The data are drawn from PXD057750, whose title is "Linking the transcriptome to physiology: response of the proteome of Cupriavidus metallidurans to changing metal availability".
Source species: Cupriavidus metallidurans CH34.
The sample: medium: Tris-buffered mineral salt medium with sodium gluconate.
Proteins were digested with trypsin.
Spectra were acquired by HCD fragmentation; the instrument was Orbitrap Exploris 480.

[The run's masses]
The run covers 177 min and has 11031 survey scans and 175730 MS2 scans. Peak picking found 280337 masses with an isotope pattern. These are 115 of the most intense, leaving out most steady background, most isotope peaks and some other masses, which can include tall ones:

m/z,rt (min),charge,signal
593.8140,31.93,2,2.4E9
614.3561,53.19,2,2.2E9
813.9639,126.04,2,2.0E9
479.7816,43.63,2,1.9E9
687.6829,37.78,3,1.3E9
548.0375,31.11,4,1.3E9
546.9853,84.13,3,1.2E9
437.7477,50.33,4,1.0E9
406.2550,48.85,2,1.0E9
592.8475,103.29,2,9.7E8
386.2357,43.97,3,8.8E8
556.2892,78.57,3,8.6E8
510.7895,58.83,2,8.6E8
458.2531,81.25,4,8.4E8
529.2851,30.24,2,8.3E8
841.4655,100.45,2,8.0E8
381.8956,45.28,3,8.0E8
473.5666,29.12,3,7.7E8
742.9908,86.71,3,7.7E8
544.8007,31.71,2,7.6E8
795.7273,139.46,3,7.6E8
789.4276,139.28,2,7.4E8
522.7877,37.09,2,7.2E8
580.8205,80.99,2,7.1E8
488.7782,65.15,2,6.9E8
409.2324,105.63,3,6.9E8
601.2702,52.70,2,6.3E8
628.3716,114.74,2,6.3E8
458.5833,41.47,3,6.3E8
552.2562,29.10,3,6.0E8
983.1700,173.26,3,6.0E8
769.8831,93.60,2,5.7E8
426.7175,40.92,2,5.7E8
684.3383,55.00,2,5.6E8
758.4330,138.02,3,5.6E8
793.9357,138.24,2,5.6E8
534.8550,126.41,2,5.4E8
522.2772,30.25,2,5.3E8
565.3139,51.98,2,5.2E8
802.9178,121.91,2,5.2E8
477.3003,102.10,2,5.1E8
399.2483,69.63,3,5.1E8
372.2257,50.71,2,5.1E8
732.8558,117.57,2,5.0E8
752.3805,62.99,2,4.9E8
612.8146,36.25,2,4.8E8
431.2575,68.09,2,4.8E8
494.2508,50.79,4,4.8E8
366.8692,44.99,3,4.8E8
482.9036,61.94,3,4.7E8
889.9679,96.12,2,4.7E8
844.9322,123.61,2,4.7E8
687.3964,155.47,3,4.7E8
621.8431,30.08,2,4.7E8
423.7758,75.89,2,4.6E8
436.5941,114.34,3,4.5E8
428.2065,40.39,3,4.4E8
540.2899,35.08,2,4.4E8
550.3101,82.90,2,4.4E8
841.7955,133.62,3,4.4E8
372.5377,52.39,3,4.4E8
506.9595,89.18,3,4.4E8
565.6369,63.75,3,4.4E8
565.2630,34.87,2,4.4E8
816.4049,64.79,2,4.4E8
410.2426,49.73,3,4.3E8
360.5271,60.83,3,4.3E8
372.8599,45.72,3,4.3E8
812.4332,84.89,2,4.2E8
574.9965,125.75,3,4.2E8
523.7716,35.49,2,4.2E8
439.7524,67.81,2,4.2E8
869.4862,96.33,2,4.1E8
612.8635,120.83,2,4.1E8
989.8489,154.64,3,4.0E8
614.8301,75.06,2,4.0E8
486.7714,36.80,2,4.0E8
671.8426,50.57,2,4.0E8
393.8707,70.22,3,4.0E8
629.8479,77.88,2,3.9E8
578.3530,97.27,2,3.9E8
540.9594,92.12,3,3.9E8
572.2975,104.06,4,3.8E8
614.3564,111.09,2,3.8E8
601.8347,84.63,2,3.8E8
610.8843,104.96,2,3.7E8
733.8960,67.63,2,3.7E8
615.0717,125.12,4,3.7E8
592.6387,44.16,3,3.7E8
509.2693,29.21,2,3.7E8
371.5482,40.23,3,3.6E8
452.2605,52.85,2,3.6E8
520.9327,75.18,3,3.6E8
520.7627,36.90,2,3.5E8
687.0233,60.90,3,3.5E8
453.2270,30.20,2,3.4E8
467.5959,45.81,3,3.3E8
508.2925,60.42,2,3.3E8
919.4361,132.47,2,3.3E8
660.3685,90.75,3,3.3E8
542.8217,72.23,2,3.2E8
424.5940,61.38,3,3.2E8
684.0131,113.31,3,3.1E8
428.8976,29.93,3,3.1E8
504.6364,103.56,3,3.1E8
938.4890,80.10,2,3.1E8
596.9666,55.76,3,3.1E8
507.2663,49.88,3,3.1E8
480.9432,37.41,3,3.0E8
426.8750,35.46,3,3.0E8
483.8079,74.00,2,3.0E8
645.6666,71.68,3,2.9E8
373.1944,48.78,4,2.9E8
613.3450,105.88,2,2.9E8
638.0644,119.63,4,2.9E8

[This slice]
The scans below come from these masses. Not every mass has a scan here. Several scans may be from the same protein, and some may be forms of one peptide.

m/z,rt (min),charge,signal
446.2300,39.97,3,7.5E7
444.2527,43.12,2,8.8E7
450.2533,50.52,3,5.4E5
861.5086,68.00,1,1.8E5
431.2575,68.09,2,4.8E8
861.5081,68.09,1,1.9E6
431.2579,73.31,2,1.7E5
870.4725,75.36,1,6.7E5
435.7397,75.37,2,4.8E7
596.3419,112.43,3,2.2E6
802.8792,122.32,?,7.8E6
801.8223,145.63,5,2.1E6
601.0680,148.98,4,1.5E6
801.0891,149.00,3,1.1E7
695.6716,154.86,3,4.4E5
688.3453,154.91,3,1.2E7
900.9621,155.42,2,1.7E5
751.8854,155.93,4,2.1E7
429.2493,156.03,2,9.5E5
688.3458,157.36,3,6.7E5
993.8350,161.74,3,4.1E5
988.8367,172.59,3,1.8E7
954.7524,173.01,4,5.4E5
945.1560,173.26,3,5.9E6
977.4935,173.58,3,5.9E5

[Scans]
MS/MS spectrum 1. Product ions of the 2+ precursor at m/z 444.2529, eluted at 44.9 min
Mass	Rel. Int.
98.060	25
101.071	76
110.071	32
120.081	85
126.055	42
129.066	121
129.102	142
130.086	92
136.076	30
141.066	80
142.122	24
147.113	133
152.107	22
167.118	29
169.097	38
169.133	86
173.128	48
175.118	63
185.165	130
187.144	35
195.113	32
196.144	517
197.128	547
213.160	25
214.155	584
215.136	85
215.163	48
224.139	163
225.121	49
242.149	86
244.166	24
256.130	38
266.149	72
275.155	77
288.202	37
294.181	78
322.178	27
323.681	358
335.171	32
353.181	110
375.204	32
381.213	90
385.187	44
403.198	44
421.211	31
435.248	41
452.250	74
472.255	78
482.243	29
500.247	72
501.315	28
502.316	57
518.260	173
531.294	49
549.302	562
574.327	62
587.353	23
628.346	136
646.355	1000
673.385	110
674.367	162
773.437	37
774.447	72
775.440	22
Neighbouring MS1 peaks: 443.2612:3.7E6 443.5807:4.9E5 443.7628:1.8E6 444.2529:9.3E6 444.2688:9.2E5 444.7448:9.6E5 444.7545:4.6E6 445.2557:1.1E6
Top hit: QLPPASFK
Match confidence: 99%
Protein: Extra-cytoplasmic Solute Receptor (bug, Q1LS60)
Assignments:
- 101.071: a1
- 120.081: immonium F
- 129.102: y1-H2O
- 130.086: y1-NH3
- 147.113: y1
- 167.118: int PP-CO
- 169.097: int PA
- 195.113: int PP
- 214.155: a2
- 224.139: b2-H2O
- 225.121: b2-NH3
- 242.149: b2
- 256.130: int PAS
- 266.149: y5-H2O++
- 275.155: y5++
- 294.181: y2
- 322.178: b3-NH3
- 323.681: y6++
- 353.181: int PPAS
- 381.213: y3
- 403.198: int PASF
- 435.248: p-H2O++
- 452.250: y4
- 500.247: int PPASF
- 531.294: y5-H2O
- 549.302: y5
- 628.346: y6-H2O
- 646.355: y6

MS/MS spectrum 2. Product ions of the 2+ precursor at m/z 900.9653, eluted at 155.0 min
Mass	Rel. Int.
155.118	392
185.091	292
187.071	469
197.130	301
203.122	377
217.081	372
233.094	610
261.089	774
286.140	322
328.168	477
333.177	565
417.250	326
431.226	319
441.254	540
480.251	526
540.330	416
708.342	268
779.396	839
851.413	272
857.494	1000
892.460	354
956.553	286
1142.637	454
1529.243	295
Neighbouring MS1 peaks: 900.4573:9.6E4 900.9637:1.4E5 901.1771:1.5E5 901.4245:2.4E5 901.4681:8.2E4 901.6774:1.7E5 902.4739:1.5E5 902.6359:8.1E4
Top hit: EMVGEIADVPMVLVGNK
Match confidence: 85%
Protein: Extra-cytoplasmic Solute Receptor (bug, Q1LS60)
Assignments:
- 233.094: a2
- 261.089: b2
- 286.140: int VGE
- 328.168: int VPM
- 417.250: y4
- 441.254: int PMVL
- 857.494: y8
- 892.460: p-NH3++
- 956.553: y9
- 1142.637: y11

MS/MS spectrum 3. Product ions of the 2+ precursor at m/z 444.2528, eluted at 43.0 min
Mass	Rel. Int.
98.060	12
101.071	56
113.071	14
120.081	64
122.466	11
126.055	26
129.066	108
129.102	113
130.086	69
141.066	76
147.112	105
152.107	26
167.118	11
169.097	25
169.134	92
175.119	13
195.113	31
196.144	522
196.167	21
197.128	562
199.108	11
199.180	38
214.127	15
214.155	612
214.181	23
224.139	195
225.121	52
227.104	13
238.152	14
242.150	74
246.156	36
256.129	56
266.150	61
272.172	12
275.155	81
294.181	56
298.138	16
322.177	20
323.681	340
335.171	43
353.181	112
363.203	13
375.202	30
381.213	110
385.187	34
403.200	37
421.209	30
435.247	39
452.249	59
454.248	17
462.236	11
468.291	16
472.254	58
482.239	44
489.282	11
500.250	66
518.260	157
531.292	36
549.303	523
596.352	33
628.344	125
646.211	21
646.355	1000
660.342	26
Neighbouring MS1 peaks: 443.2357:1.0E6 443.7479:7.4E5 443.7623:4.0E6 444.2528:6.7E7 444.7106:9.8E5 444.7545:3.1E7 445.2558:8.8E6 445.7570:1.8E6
The same precursor as scan 1, but 2 min earlier. Recurring here: that scan's y1, y2, y3, y4, y5, y5++, y6 and y6++.
Top hit: QLPPASFK
Match confidence: 99%
Protein: Extra-cytoplasmic Solute Receptor (bug, Q1LS60)
Assignments:
- 101.071: a1
- 120.081: immonium F
- 129.102: y1-H2O
- 130.086: y1-NH3
- 147.112: y1
- 167.118: int PP-CO
- 169.097: int PA
- 195.113: int PP
- 214.155: a2
- 224.139: b2-H2O
- 225.121: b2-NH3
- 242.150: b2
- 256.129: int PAS
- 266.150: y5-H2O++
- 275.155: y5++
- 294.181: y2
- 322.177: b3-NH3
- 323.681: y6++
- 353.181: int PPAS
- 363.203: y3-H2O
- 381.213: y3
- 403.200: int PASF
- 435.247: p-H2O++
- 452.249: y4
- 489.282: b5-H2O
- 500.250: int PPASF
- 531.292: y5-H2O
- 549.303: y5
- 628.344: y6-H2O
- 646.355: y6

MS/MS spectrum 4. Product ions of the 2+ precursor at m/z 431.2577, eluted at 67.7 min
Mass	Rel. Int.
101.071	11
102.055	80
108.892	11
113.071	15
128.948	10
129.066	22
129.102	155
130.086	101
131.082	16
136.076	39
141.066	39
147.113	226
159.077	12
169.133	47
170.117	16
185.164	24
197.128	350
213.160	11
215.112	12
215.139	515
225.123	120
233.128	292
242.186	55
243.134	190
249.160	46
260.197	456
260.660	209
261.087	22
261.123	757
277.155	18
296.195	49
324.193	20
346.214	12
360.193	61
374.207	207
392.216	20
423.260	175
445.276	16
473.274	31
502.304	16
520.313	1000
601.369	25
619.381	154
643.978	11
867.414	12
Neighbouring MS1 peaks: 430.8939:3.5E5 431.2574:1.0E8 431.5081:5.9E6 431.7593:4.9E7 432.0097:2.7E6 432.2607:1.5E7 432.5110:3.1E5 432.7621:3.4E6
Top hit: ELVPYIK
Match confidence: 99%
Protein: Extra-cytoplasmic Solute Receptor (bug, Q1LS60)
Assignments:
- 102.055: a1
- 129.102: y1-H2O
- 130.086: y1-NH3
- 136.076: immonium Y
- 147.113: y1
- 169.133: int VP-CO
- 185.164: int LV-CO
- 197.128: int VP
- 213.160: int LV
- 215.139: a2
- 225.123: b2-H2O
- 233.128: int PY-CO
- 242.186: y2-H2O
- 243.134: b2
- 249.160: int YI-CO
- 260.197: y2
- 260.660: y4++
- 261.123: int PY
- 277.155: int YI
- 324.193: b3-H2O
- 360.193: int VPY
- 374.207: int PYI
- 423.260: y3
- 473.274: int LVPY
- 502.304: y4-H2O
- 520.313: y4
- 619.381: y5

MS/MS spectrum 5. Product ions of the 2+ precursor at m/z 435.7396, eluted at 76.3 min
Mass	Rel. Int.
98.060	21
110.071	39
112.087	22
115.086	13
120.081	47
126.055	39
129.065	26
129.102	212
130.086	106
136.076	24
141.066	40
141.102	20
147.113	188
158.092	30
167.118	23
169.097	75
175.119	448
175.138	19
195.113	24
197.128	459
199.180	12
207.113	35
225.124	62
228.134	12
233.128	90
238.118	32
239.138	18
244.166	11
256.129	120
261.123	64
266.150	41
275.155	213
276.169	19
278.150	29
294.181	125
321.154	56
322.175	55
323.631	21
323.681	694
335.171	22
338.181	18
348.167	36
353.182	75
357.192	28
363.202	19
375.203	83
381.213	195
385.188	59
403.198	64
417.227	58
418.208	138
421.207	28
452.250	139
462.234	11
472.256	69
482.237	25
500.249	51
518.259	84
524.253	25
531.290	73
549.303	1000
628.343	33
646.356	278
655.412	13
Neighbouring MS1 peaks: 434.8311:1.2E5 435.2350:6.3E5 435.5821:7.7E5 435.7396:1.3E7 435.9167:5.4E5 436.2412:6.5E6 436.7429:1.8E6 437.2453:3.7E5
Compared with scan 3, the neutral mass is about 17.03 Da lighter. Shared peaks include scan 3's y1, y2, y3, y4, y5, y5++, y6 and y6++. Shifted by that mass: scan 3's b2 to 225.124.
Top hit: (pyro)-QLPPASFK
Match confidence: 99%
Protein: Extra-cytoplasmic Solute Receptor (bug, Q1LS60)
Assignments:
- 120.081: immonium F
- 129.102: y1-H2O
- 130.086: y1-NH3
- 141.102: int PA-CO
- 147.113: y1
- 167.118: int PP-CO
- 169.097: int PA
- 195.113: int PP
- 197.128: a2
- 207.113: b2-H2O
- 225.124: b2
- 238.118: int PAS-H2O
- 256.129: int PAS
- 266.150: y5-H2O++
- 275.155: y5++
- 276.169: y2-H2O
- 294.181: y2
- 322.175: b3
- 323.681: y6++
- 353.182: int PPAS
- 363.202: y3-H2O
- 381.213: y3
- 403.198: int PASF
- 452.250: y4
- 472.256: b5-H2O
- 500.249: int PPASF
- 531.290: y5-H2O
- 549.303: y5
- 628.343: y6-H2O
- 646.356: y6

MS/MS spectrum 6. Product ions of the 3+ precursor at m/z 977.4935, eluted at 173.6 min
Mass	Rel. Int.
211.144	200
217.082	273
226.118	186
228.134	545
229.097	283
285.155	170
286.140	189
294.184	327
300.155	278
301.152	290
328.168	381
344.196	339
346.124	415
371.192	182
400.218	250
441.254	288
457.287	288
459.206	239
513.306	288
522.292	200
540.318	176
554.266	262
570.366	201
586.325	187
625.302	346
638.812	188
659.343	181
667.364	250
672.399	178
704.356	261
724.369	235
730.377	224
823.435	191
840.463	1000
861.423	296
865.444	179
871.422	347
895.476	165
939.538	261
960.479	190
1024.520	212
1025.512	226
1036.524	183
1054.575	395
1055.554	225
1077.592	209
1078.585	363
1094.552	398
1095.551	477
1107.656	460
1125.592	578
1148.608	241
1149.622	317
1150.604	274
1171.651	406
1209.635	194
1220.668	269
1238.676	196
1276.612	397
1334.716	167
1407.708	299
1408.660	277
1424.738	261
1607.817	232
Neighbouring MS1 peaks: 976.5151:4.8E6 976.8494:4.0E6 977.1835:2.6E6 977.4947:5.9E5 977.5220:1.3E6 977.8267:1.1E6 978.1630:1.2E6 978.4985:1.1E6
Top hit: NLGFDPLKDFEMVGEIADVPMVLVGN(-nh3)K
Match confidence: 75%
Protein: Extra-cytoplasmic Solute Receptor (bug, Q1LS60), if the peptide is right
Assignments:
- 226.118: y2-H2O
- 228.134: b2
- 285.155: b3
- 286.140: int VGE
- 300.155: int GEI
- 301.152: y3
- 328.168: int VPM
- 371.192: int GEIA
- 400.218: y4
- 441.254: int PMVL
- 513.306: y5
- 540.318: int PMVLV
- 638.812: b11++
- 704.356: y14-NH3++
- 730.377: int PLKDFE
- 823.435: y8-NH3
- 840.463: y8
- 939.538: y9
- 1054.575: y10
- 1094.552: b20++
- 1125.592: y11
- 1220.668: y12-H2O
- 1238.676: y12
- 1276.612: b11
- 1407.708: y14-NH3
- 1424.738: y14

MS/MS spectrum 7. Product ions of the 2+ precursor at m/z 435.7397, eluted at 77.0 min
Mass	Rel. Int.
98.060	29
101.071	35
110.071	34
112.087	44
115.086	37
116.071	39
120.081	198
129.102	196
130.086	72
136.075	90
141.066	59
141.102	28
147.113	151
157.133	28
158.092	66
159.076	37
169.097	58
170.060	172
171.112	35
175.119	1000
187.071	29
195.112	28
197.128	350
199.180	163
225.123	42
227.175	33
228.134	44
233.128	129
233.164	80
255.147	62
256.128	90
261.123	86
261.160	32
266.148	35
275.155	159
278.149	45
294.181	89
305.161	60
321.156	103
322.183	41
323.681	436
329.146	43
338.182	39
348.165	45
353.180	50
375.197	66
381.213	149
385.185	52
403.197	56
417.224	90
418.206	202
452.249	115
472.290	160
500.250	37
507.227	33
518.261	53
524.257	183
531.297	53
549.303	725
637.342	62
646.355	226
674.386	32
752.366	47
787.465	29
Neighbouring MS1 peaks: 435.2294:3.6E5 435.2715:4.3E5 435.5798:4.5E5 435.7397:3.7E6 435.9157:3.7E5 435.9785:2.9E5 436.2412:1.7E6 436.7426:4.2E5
The same precursor as scan 5. Recurring here: that scan's y1, y2, y3, y4, y5, y5++, y6 and y6++.
Top hit: (pyro)-QLPPASFK
Match confidence: 99%
Protein: Extra-cytoplasmic Solute Receptor (bug, Q1LS60)
Assignments:
- 101.071: immonium Q
- 120.081: immonium F
- 129.102: y1-H2O
- 130.086: y1-NH3
- 147.113: y1
- 197.128: a2
- 225.123: b2
- 256.128: int PAS
- 266.148: y5-H2O++
- 275.155: y5++
- 294.181: y2
- 323.681: y6++
- 353.180: int PPAS
- 381.213: y3
- 403.197: int PASF
- 452.249: y4
- 500.250: int PPASF
- 531.297: y5-H2O
- 549.303: y5
- 646.355: y6

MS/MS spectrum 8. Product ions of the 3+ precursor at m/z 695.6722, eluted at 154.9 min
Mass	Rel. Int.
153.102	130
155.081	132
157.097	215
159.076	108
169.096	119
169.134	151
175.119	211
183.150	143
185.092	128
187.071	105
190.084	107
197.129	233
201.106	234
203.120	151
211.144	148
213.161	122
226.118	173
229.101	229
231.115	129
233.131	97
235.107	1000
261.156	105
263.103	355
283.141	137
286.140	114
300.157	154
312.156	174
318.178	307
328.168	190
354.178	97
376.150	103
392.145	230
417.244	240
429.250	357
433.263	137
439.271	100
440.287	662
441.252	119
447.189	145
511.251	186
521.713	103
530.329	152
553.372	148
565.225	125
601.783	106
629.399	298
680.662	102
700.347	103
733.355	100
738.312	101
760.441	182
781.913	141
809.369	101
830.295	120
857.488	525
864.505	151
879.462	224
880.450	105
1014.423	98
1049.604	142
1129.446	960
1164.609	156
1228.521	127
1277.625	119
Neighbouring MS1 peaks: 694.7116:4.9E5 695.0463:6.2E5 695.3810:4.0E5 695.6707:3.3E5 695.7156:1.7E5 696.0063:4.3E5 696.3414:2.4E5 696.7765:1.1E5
Top hit: DFEMVGEIADVPMVLVGNK + a sodium ion in place of a proton (+21.982 Da) (site open)
Match confidence: 90%
Protein: Extra-cytoplasmic Solute Receptor (bug, Q1LS60)
Assignments:
- 157.097: int VG
- 159.076: int AD-CO
- 169.134: int VP-CO
- 187.071: int AD
- 197.129: int VP
- 201.106: int PM-CO
- 203.120: int MV-CO
- 213.161: int VL
- 229.101: int PM
- 231.115: int MV
- 235.107: a2
- 261.156: y2
- 263.103: b2
- 286.140: int ADV
- 300.157: int IAD
- 312.156: int DVP
- 318.178: y3
- 328.168: int VPM
- 392.145: b3
- 417.244: y4
- 429.250: y8++
- 441.252: int PMVL
- 530.329: y5
- 629.399: y6
- 760.441: y7
- 781.913: y15++
- 830.295: b7
- 857.488: y8
- 1014.423: b9
- 1129.446: b10
- 1228.521: b11

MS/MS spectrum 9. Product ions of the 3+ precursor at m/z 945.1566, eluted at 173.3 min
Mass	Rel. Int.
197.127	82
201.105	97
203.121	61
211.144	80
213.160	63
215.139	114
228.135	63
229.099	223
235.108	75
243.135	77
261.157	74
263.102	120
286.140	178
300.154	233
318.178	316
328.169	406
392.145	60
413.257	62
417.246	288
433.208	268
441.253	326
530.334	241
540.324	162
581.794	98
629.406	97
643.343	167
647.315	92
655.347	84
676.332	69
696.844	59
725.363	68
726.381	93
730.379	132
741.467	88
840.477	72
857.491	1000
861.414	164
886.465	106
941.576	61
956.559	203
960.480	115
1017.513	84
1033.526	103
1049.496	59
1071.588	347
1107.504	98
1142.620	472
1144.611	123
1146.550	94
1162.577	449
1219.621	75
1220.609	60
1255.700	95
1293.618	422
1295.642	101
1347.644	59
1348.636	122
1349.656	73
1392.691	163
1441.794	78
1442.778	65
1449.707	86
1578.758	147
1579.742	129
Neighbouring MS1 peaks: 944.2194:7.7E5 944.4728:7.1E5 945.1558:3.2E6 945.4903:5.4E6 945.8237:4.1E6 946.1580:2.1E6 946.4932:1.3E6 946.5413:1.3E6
Relative to scan 2, this peptide measures about 1032.53 Da heavier. Shared peaks include scan 2's y4, y8, y9 and y11. Shifted by that mass: scan 2's b2 to 1293.618 (b11 here).
Top hit: LGFDPLKDFEMVGEIADVPMVLVGNK
Match confidence: 99%
Protein: Extra-cytoplasmic Solute Receptor (bug, Q1LS60)
Assignments:
- 197.127: int VP
- 201.105: int PM-CO
- 211.144: int PL
- 213.160: int VL
- 215.139: int EI-CO
- 229.099: int PM
- 235.108: int FD-CO
- 243.135: int EI
- 261.157: y2
- 263.102: int FD
- 286.140: int VGE
- 300.154: int GEI
- 318.178: b3
- 328.169: int VPM
- 392.145: int DFE
- 417.246: y4
- 433.208: b4
- 441.253: int PMVL
- 530.334: y5
- 540.324: int PMVLV
- 581.794: b10++
- 629.406: y6
- 643.343: b6
- 647.315: b11++
- 696.844: b12++
- 725.363: b13++
- 730.379: int PLKDFE
- 840.477: y8-NH3
- 857.491: y8
- 886.465: b8
- 956.559: y9
- 1033.526: b9
- 1071.588: y10
- 1142.620: y11
- 1162.577: b10
- 1255.700: y12
- 1293.618: b11
- 1392.691: b12
- 1441.794: y14
- 1449.707: b13
- 1578.758: b14

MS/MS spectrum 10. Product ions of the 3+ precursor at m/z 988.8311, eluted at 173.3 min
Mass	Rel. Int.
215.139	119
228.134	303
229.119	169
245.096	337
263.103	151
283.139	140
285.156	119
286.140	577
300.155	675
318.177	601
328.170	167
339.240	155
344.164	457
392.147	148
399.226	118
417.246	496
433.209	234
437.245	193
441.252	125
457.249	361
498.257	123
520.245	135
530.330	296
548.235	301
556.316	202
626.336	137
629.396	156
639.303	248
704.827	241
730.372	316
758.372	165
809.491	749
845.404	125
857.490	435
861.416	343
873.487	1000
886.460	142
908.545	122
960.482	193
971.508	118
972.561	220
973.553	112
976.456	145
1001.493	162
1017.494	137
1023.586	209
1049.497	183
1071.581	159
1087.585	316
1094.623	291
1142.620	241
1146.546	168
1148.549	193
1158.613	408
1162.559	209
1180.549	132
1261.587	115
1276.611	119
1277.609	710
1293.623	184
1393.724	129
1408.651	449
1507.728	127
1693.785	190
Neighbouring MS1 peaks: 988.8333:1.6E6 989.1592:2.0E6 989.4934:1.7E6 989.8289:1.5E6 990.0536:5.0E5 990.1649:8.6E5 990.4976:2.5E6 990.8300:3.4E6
Against scan 9, the neutral mass is about 131.02 Da heavier. Recurring here: that scan's y4, y5 and y6. Shifted by that mass: scan 9's y9 to 1087.585 (y10 here).
Top hit: N(deam)LGFDPLKDFEMVGEIADVPM(ox)VLVGNK
Match confidence: 95%
Protein: Extra-cytoplasmic Solute Receptor (bug, Q1LS60)
Assignments:
- 229.119: b2
- 245.096: int PM(ox)
- 263.103: int FD
- 286.140: b3
- 300.155: int GEI
- 318.177: y3
- 339.240: int PLK
- 344.164: int VPM(ox)
- 392.147: int DFE
- 399.226: int VGEI
- 417.246: y4
- 433.209: b4
- 437.245: y8++
- 457.249: int PM(ox)VL
- 530.330: y5
- 548.235: b5
- 556.316: int PM(ox)VLV
- 629.396: y6
- 639.303: b11++
- 704.827: b12++
- 730.372: a7
- 758.372: b7
- 809.491: y8-CH4SO
- 873.487: y8
- 886.460: b8
- 972.561: y9
- 1001.493: b9
- 1023.586: y10-CH4SO
- 1087.585: y10
- 1094.623: y11-CH4SO
- 1148.549: b10
- 1158.613: y11
- 1277.609: b11
- 1408.651: b12
- 1507.728: b13
- 1693.785: b15

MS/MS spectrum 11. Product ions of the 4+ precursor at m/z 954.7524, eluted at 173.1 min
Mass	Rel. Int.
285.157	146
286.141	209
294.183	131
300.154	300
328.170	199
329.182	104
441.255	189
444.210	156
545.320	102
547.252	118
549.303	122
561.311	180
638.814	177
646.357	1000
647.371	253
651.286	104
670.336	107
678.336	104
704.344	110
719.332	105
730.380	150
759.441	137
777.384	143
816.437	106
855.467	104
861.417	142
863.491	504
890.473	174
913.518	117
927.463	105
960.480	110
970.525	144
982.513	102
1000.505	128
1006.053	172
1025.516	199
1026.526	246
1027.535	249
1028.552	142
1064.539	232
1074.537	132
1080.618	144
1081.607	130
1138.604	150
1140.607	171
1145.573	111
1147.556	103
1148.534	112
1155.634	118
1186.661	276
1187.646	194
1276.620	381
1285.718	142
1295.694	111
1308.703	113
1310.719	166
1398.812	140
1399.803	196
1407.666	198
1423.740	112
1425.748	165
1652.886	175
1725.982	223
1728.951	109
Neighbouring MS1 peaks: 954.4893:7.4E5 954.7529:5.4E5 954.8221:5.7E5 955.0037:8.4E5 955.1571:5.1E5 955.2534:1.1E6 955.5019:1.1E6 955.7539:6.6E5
Relative to scan 1, this peptide measures about 2928.49 Da heavier. Recurring here: that scan's y2, y5 and y6.
Top hit: NLGFDPLKDFEMVGEIADVPMVLVGNKQLPPASFK
Match confidence: 99%
Protein: Extra-cytoplasmic Solute Receptor (bug, Q1LS60)
Assignments:
- 285.157: b3
- 286.141: int VGE
- 294.183: y2
- 300.154: int GEI
- 328.170: int VPM
- 441.255: int PMVL
- 547.252: b5
- 549.303: y5
- 638.814: b11++
- 646.357: y6
- 647.371: y18+++
- 704.344: b12++
- 730.380: int PLKDFE
- 759.441: y7
- 863.491: y16++
- 890.473: y25+++
- 970.525: y18++
- 982.513: b9-H2O
- 1000.505: b9
- 1006.053: y19++
- 1155.634: y22++
- 1186.661: y11
- 1276.620: b11
- 1285.718: y12
- 1398.812: y13
- 1399.803: y13 isotope
- 1407.666: b12
- 1725.982: y16

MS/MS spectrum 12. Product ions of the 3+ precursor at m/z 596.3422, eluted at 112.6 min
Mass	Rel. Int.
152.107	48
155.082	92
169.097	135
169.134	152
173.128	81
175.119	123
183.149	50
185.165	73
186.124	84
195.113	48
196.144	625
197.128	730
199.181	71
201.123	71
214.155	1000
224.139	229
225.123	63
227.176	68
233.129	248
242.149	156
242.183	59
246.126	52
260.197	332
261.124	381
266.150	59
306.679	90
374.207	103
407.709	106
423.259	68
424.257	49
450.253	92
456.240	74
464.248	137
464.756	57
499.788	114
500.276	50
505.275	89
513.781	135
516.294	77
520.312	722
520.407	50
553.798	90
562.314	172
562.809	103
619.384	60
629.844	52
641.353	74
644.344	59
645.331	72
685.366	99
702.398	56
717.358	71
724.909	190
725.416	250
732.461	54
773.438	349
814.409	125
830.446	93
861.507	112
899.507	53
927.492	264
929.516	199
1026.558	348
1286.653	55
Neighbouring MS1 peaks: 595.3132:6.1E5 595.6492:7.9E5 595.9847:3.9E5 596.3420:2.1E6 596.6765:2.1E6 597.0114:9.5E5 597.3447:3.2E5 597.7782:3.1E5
Against scan 1, the neutral mass is about 899.51 Da heavier. The peaks in common include scan 1's b2. Moved by the same mass, divided by the ion's charge: that scan's y5++ to 724.909 (y12++ here), y6++ to 773.438 (y13++ here).
Top hit: QLPPASFK(cam)ELVPYIK
Match confidence: 70%
Protein: Extra-cytoplasmic Solute Receptor (bug, Q1LS60), if the peptide is right
Assignments:
- 214.155: a2
- 224.139: b2-H2O
- 225.123: b2-NH3
- 242.149: b2
- 260.197: y2
- 266.150: int PPA
- 374.207: int PYI
- 423.259: y3
- 520.312: y4
- 619.384: y5
- 685.366: int PPASFK(cam)
- 717.358: int PASFK(cam)E
- 724.909: y12++
- 725.416: y12++ isotope
- 732.461: y6
- 773.438: y13++
- 861.507: y7

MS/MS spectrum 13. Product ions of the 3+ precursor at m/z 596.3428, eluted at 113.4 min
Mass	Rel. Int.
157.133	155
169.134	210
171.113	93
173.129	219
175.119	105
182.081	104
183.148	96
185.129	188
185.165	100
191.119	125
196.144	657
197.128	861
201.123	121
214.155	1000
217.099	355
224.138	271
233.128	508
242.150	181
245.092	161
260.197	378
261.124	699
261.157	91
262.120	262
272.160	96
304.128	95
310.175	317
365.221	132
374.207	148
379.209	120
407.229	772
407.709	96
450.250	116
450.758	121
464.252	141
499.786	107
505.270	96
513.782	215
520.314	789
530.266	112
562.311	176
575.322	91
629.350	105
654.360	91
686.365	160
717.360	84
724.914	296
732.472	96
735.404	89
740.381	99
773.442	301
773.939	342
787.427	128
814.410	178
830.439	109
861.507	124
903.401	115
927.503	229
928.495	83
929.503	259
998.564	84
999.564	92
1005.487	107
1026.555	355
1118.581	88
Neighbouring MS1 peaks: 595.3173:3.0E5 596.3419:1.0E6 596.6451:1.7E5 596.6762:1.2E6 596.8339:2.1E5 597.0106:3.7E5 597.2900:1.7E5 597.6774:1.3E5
Top hit: QLPPASFK(cam)ELVPYIK
Match confidence: 35%
Protein: Extra-cytoplasmic Solute Receptor (bug, Q1LS60), if the peptide is right
Assignments:
- 214.155: a2
- 224.138: b2-H2O
- 242.150: b2
- 260.197: y2
- 374.207: int PYI
- 520.314: y4
- 575.322: int FK(cam)EL
- 717.360: int PASFK(cam)E
- 724.914: y12++
- 732.472: y6
- 773.442: y13++
- 773.939: y13++ isotope
- 861.507: y7

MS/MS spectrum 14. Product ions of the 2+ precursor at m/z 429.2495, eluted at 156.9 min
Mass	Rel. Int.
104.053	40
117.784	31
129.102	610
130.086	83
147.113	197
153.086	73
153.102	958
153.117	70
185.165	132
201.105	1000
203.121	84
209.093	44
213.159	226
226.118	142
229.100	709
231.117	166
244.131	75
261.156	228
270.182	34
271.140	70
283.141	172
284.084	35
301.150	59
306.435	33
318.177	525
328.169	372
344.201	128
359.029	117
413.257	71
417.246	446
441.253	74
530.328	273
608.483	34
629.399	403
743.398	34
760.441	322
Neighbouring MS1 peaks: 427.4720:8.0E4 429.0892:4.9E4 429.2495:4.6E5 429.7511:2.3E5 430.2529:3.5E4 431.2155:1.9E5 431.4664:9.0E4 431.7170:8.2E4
Relative to scan 9, this peptide measures about 1975.96 Da lighter. The peaks in common include that scan's y2, y4, y5 and y6.
Top hit: PMVLVGNK
Match confidence: 99%
Protein: Extra-cytoplasmic Solute Receptor (bug, Q1LS60)
Assignments:
- 104.053: immonium M
- 129.102: y1-H2O
- 130.086: y1-NH3
- 147.113: y1
- 185.165: int VL-CO
- 201.105: a2
- 203.121: int MV-CO
- 213.159: int VL
- 229.100: b2
- 231.117: int MV
- 244.131: y2-NH3
- 261.156: y2
- 270.182: int LVG
- 271.140: int VGN
- 301.150: y3-NH3
- 318.177: y3
- 328.169: b3
- 344.201: int MVL
- 413.257: a4
- 417.246: y4
- 441.253: b4
- 530.328: y5
- 629.399: y6
- 760.441: y7

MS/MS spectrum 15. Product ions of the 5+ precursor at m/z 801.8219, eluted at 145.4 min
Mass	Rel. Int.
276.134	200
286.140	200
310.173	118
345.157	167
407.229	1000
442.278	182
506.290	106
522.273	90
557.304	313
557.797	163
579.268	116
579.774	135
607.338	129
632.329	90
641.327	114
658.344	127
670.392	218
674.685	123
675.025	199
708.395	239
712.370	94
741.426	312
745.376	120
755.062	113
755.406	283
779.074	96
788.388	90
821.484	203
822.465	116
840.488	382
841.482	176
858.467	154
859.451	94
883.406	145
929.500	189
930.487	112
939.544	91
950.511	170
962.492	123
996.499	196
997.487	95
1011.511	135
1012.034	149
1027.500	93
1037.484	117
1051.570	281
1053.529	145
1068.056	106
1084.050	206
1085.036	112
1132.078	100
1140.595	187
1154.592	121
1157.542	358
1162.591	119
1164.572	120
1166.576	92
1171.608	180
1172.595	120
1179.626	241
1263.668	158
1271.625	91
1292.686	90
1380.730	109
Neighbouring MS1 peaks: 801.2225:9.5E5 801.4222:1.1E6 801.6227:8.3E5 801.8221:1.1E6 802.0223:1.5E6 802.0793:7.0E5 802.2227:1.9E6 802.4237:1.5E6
Top hit: ANSSK(cam)LSLANAGIGSASHLC(cam)GLLFQSAIQTELTTVPYK
Match confidence: 50%
Next best: (cam)-ANSSKLSLANAGIGSASHLC(cam)GLLFQSAIQTELTTVPYK (20%)
Localization is not certain.
Protein: Extra-cytoplasmic Solute Receptor (bug, Q1LS60), if the peptide is right
Assignments, assuming the first:
- 276.134: int FQ
- 310.173: y2
- 407.229: y3
- 506.290: y4
- 522.273: b10++
- 557.797: b11++
- 607.338: y5
- 641.327: b6-NH3
- 658.344: b6
- 708.395: y6
- 745.376: b7
- 821.484: y7
- 858.467: b8
- 929.500: b9
- 950.511: y8
- 1027.500: b21++
- 1051.570: y9
- 1084.050: b22++
- 1132.078: b23-NH3++
- 1140.595: b23++
- 1154.592: b12-NH3
- 1162.591: y10-NH3
- 1171.608: b12
- 1179.626: y10
- 1292.686: y11

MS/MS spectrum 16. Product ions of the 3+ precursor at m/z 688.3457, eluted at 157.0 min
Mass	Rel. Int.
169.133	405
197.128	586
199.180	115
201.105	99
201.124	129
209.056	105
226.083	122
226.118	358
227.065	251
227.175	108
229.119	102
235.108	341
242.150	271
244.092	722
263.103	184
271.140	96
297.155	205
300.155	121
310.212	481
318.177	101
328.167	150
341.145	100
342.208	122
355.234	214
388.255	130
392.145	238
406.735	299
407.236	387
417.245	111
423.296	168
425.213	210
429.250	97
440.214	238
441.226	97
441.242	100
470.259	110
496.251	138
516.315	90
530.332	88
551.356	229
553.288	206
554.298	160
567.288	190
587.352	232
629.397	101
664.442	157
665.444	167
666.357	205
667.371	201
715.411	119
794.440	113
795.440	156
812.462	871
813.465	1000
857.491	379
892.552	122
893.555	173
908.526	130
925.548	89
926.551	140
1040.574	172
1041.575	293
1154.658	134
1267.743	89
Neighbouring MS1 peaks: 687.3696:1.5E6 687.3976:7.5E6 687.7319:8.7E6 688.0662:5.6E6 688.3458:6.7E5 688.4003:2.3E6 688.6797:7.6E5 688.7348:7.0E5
Relative to scan 8, the neutral mass is about 21.98 Da lighter. Shared peaks include that scan's b2, b3, y3, y4, y5, y6, y8 and y8++.
Top hit: DFEMVGEIADVPMVLVGNK
Match confidence: 90%
Protein: Extra-cytoplasmic Solute Receptor (bug, Q1LS60)
Assignments:
- 235.108: a2
- 263.103: b2
- 318.177: y3
- 392.145: b3
- 417.245: y4
- 429.250: y8++
- 530.332: y5
- 629.397: y6
- 857.491: y8
Further peaks fit a co-eluting peptide: DQPVILQLLDLPQAQAAVK [z=3] - b2 244.092, b3 341.145, y4 388.255, b4 440.214, y5 516.315, y6 587.352, y7 715.411, b7 794.440, y8 812.462, y9 925.548, y10 1040.574

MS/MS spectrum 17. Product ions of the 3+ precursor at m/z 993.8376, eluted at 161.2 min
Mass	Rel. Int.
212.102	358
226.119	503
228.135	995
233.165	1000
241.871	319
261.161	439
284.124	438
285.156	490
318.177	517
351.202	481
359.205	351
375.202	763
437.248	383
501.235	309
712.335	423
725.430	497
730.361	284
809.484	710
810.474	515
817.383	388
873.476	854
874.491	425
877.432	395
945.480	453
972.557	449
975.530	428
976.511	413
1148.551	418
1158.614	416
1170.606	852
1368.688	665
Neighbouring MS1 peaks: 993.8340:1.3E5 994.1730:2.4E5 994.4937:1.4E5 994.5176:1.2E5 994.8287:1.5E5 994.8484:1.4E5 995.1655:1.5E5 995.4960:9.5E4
Against scan 10, this peptide measures about 15.02 Da heavier. The peaks in common include scan 10's y3, y8, y8++, y9 and y11. Shifted by that mass, divided by the ion's charge: that scan's b12++ to 712.335.
Top hit: NLGFDPLKDFEM(ox)VGEIADVPM(ox)VLVGNK
Match confidence: 90%
Protein: Extra-cytoplasmic Solute Receptor (bug, Q1LS60)
Assignments:
- 228.135: b2
- 285.156: b3
- 318.177: y3
- 437.248: y8++
- 712.335: b12++
- 809.484: y8-CH4SO
- 873.476: y8
- 972.557: y9
- 1158.614: y11

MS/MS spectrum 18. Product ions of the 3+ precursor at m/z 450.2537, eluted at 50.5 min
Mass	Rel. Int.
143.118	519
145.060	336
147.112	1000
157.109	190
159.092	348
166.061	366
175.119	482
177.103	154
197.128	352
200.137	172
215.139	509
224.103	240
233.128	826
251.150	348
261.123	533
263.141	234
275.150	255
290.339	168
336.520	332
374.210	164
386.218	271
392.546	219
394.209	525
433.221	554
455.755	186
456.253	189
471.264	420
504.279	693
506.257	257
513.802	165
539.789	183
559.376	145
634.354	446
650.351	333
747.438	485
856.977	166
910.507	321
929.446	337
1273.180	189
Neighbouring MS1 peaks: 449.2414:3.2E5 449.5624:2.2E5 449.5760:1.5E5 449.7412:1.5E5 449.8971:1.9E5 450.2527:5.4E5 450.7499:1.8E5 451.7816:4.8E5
Against scan 4, the neutral mass is about 487.24 Da heavier. The peaks in common include scan 4's y1. Moved by the same mass, divided by the ion's charge: scan 4's y2 to 747.438 (y7 here), y3 to 910.507 (y8 here), y4++ to 504.279 (y9++ here).
Top hit: ELVPYIKANSSK
Match confidence: 98%
Protein: Extra-cytoplasmic Solute Receptor (bug, Q1LS60)
Assignments:
- 147.112: y1
- 215.139: a2
- 336.520: y9+++
- 374.210: int PYI
- 455.755: y8++
- 456.253: y8++ isotope
- 504.279: y9++
- 506.257: y5
- 634.354: y6
- 747.438: y7
- 910.507: y8

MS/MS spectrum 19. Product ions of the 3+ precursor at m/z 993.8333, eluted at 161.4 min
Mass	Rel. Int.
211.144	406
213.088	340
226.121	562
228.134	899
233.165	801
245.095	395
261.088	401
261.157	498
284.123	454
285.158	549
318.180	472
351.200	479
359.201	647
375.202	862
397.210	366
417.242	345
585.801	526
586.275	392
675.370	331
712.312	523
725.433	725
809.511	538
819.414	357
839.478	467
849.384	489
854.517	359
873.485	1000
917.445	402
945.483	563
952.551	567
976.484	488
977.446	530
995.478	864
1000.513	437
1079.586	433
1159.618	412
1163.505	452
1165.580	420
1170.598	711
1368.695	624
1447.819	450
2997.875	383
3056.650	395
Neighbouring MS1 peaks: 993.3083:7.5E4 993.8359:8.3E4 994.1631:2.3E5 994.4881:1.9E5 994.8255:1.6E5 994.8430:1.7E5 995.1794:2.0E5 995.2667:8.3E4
The same precursor as scan 17 and at about the same time. Shared peaks include scan 17's b2, b3, y3 and y8.
Top hit: NLGFDPLKDFEM(ox)VGEIADVPM(ox)VLVGNK
Match confidence: 90%
Protein: Extra-cytoplasmic Solute Receptor (bug, Q1LS60)
Assignments:
- 228.134: b2
- 261.157: y2
- 285.158: b3
- 318.180: y3
- 417.242: y4
- 873.485: y8
- 995.478: b18-H2O++
- 1000.513: b9

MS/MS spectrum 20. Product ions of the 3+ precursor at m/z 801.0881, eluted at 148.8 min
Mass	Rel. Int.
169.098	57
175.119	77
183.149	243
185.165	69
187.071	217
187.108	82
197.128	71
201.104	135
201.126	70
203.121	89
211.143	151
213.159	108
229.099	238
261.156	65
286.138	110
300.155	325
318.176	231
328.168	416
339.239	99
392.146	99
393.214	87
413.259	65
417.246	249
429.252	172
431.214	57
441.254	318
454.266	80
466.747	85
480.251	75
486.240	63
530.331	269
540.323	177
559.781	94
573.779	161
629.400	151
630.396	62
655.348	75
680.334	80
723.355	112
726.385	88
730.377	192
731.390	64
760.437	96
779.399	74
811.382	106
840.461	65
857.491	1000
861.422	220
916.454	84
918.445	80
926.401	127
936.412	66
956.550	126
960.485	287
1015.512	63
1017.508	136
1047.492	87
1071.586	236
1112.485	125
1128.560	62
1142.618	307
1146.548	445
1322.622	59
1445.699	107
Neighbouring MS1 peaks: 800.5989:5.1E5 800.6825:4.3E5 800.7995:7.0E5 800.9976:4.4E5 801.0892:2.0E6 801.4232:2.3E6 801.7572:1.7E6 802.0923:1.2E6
Relative to scan 16, the neutral mass is about 338.23 Da heavier. Recurring here: scan 16's y3, y4, y5, y6, y8 and y8++. Shifted by that mass: that scan's b3 to 730.377 (b6 here).
Top hit: PLKDFEMVGEIADVPMVLVGNK
Match confidence: 99%
Protein: Extra-cytoplasmic Solute Receptor (bug, Q1LS60)
Assignments:
- 183.149: a2
- 185.165: int VL-CO
- 187.071: int GE
- 197.128: int VP
- 201.104: int PM-CO
- 211.143: b2
- 213.159: int VL
- 229.099: int PM
- 261.156: y2
- 286.138: int VGE
- 300.155: int GEI
- 318.176: y3
- 328.168: int VPM
- 339.239: b3
- 392.146: int DFE
- 417.246: y4
- 429.252: y8++
- 431.214: b7++
- 441.254: int PMVL
- 454.266: b4
- 530.331: y5
- 540.323: int PMVLV
- 573.779: b10++
- 629.400: y6
- 723.355: b13++
- 730.377: b6
- 760.437: y7
- 840.461: y8-NH3
- 857.491: y8
- 861.422: b7
- 956.550: y9
- 960.485: b8
- 1017.508: b9
- 1071.586: y10
- 1142.618: y11
- 1146.548: b10
- 1445.699: b13

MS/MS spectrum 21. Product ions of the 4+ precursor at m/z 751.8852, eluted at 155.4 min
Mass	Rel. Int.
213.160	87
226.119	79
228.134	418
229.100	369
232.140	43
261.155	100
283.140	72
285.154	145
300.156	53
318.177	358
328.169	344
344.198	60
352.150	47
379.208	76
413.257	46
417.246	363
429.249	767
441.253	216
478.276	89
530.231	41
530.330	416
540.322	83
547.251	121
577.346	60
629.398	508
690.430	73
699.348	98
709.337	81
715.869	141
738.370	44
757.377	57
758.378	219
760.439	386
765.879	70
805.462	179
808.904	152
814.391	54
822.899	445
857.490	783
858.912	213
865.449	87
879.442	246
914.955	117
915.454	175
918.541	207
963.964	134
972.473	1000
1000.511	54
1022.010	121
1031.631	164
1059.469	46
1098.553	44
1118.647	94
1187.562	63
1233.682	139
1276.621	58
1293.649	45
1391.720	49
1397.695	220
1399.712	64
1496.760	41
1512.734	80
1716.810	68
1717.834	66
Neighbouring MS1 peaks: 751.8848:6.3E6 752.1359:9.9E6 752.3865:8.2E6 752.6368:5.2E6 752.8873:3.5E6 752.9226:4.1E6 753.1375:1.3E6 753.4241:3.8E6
Top hit: unassigned

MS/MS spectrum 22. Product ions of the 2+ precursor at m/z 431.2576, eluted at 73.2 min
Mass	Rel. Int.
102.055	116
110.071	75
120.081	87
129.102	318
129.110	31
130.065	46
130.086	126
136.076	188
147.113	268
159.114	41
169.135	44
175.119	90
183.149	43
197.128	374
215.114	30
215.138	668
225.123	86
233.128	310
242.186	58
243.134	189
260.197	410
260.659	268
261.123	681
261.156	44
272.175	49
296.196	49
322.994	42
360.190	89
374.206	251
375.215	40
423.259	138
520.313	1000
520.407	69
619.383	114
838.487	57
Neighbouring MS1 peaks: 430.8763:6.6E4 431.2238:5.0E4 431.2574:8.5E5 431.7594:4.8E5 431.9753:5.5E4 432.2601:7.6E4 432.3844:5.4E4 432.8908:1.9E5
Same precursor as scan 4, but 6 min later. The peaks in common include scan 4's b2, y1, y2, y3, y4, y4++ and y5.
Top hit: ELVPYIK
Match confidence: 99%
Protein: Extra-cytoplasmic Solute Receptor (bug, Q1LS60)
Assignments:
- 102.055: a1
- 129.102: y1-H2O
- 130.086: y1-NH3
- 136.076: immonium Y
- 147.113: y1
- 169.135: int VP-CO
- 197.128: int VP
- 215.138: a2
- 225.123: b2-H2O
- 233.128: int PY-CO
- 242.186: y2-H2O
- 243.134: b2
- 260.197: y2
- 260.659: y4++
- 261.123: int PY
- 360.190: int VPY
- 374.206: int PYI
- 423.259: y3
- 520.313: y4
- 619.383: y5

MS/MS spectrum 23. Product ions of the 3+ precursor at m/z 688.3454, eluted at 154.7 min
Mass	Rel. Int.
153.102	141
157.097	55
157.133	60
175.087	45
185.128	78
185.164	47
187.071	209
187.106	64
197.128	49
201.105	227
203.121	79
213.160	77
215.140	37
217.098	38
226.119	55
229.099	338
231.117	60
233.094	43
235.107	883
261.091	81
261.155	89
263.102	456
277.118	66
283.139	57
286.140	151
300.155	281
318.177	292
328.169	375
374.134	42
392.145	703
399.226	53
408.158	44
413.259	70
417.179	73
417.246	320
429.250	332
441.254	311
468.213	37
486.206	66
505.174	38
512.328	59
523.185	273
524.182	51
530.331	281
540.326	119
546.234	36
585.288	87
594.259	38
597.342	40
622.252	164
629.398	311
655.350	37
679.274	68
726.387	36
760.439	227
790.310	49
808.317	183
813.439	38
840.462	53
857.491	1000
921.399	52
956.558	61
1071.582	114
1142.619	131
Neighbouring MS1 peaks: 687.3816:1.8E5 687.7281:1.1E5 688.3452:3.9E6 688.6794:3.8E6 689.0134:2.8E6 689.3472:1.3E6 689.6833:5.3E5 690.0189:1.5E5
Same precursor as scan 16, but 2 min earlier. Recurring here: scan 16's b2, b3, y3, y4, y5, y6, y8 and y8++.
Top hit: DFEMVGEIADVPMVLVGNK
Match confidence: 99%
Protein: Extra-cytoplasmic Solute Receptor (bug, Q1LS60)
Assignments:
- 157.097: int VG
- 157.133: int IA-CO
- 185.128: int IA
- 185.164: int VL-CO
- 187.071: int GE
- 197.128: int VP
- 201.105: int PM-CO
- 203.121: int MV-CO
- 213.160: int VL
- 229.099: int PM
- 231.117: int MV
- 233.094: int EM-CO
- 235.107: a2
- 261.091: int EM
- 261.155: y2
- 263.102: b2
- 277.118: int FE
- 286.140: int VGE
- 300.155: int GEI
- 318.177: y3
- 328.169: int VPM
- 374.134: b3-H2O
- 392.145: b3
- 399.226: int VGEI
- 408.158: int FEM
- 417.179: int EMVG
- 417.246: y4
- 429.250: y8++
- 441.254: int PMVL
- 505.174: b4-H2O
- 523.185: b4
- 530.331: y5
- 594.259: a5
- 597.342: int PMVLVG
- 622.252: b5
- 629.398: y6
- 679.274: b6
- 760.439: y7
- 790.310: b7-H2O
- 808.317: b7
- 840.462: y8-NH3
- 857.491: y8
- 921.399: b8
- 956.558: y9
- 1071.582: y10
- 1142.619: y11

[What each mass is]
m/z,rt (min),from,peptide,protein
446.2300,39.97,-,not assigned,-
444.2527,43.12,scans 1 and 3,QLPPASFK,bug
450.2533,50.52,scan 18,ELVPYIKANSSK,bug
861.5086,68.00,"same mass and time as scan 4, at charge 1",ELVPYIK,bug
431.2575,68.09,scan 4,ELVPYIK,bug
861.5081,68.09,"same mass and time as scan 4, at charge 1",ELVPYIK,bug
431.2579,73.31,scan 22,ELVPYIK,bug
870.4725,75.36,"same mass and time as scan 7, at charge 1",(pyro)-QLPPASFK,bug
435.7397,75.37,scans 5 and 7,(pyro)-QLPPASFK,bug
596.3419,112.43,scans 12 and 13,QLPPASFK(cam)ELVPYIK (uncertain),"bug, if the peptide is right"
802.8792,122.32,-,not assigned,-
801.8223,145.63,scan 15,ANSSK(cam)LSLANAGIGSASHLC(cam)GLLFQSAIQTELTTVPYK (uncertain),"bug, if the peptide is right"
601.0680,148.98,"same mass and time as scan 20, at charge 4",PLKDFEMVGEIADVPMVLVGNK,bug
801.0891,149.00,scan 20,PLKDFEMVGEIADVPMVLVGNK,bug
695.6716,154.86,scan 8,DFEMVGEIADVPMVLVGNK with a sodium ion in place of a proton (+21.982 Da); the site is not settled,bug
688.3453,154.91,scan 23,DFEMVGEIADVPMVLVGNK,bug
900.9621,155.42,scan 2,EMVGEIADVPMVLVGNK,bug
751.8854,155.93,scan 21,not assigned,-
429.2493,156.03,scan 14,PMVLVGNK,bug
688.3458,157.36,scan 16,DFEMVGEIADVPMVLVGNK,bug
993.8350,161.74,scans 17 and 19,NLGFDPLKDFEM(ox)VGEIADVPM(ox)VLVGNK,bug
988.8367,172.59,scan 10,N(deam)LGFDPLKDFEMVGEIADVPM(ox)VLVGNK,bug
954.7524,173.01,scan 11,NLGFDPLKDFEMVGEIADVPMVLVGNKQLPPASFK,bug
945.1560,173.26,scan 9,LGFDPLKDFEMVGEIADVPMVLVGNK,bug
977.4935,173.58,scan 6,NLGFDPLKDFEMVGEIADVPMVLVGN(-nh3)K (uncertain),"bug, if the peptide is right"

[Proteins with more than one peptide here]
- Scans 1, 2, 3, 4, 5, 7, 8, 9, 10, 11, 14, 16, 17, 18, 19, 20, 22 and 23: 10 peptides of Extra-cytoplasmic Solute Receptor (bug, Q1LS60). These scans cover residues 108-154 of its 328 residues. Scans 6, 12, 13 and 15 may belong here too.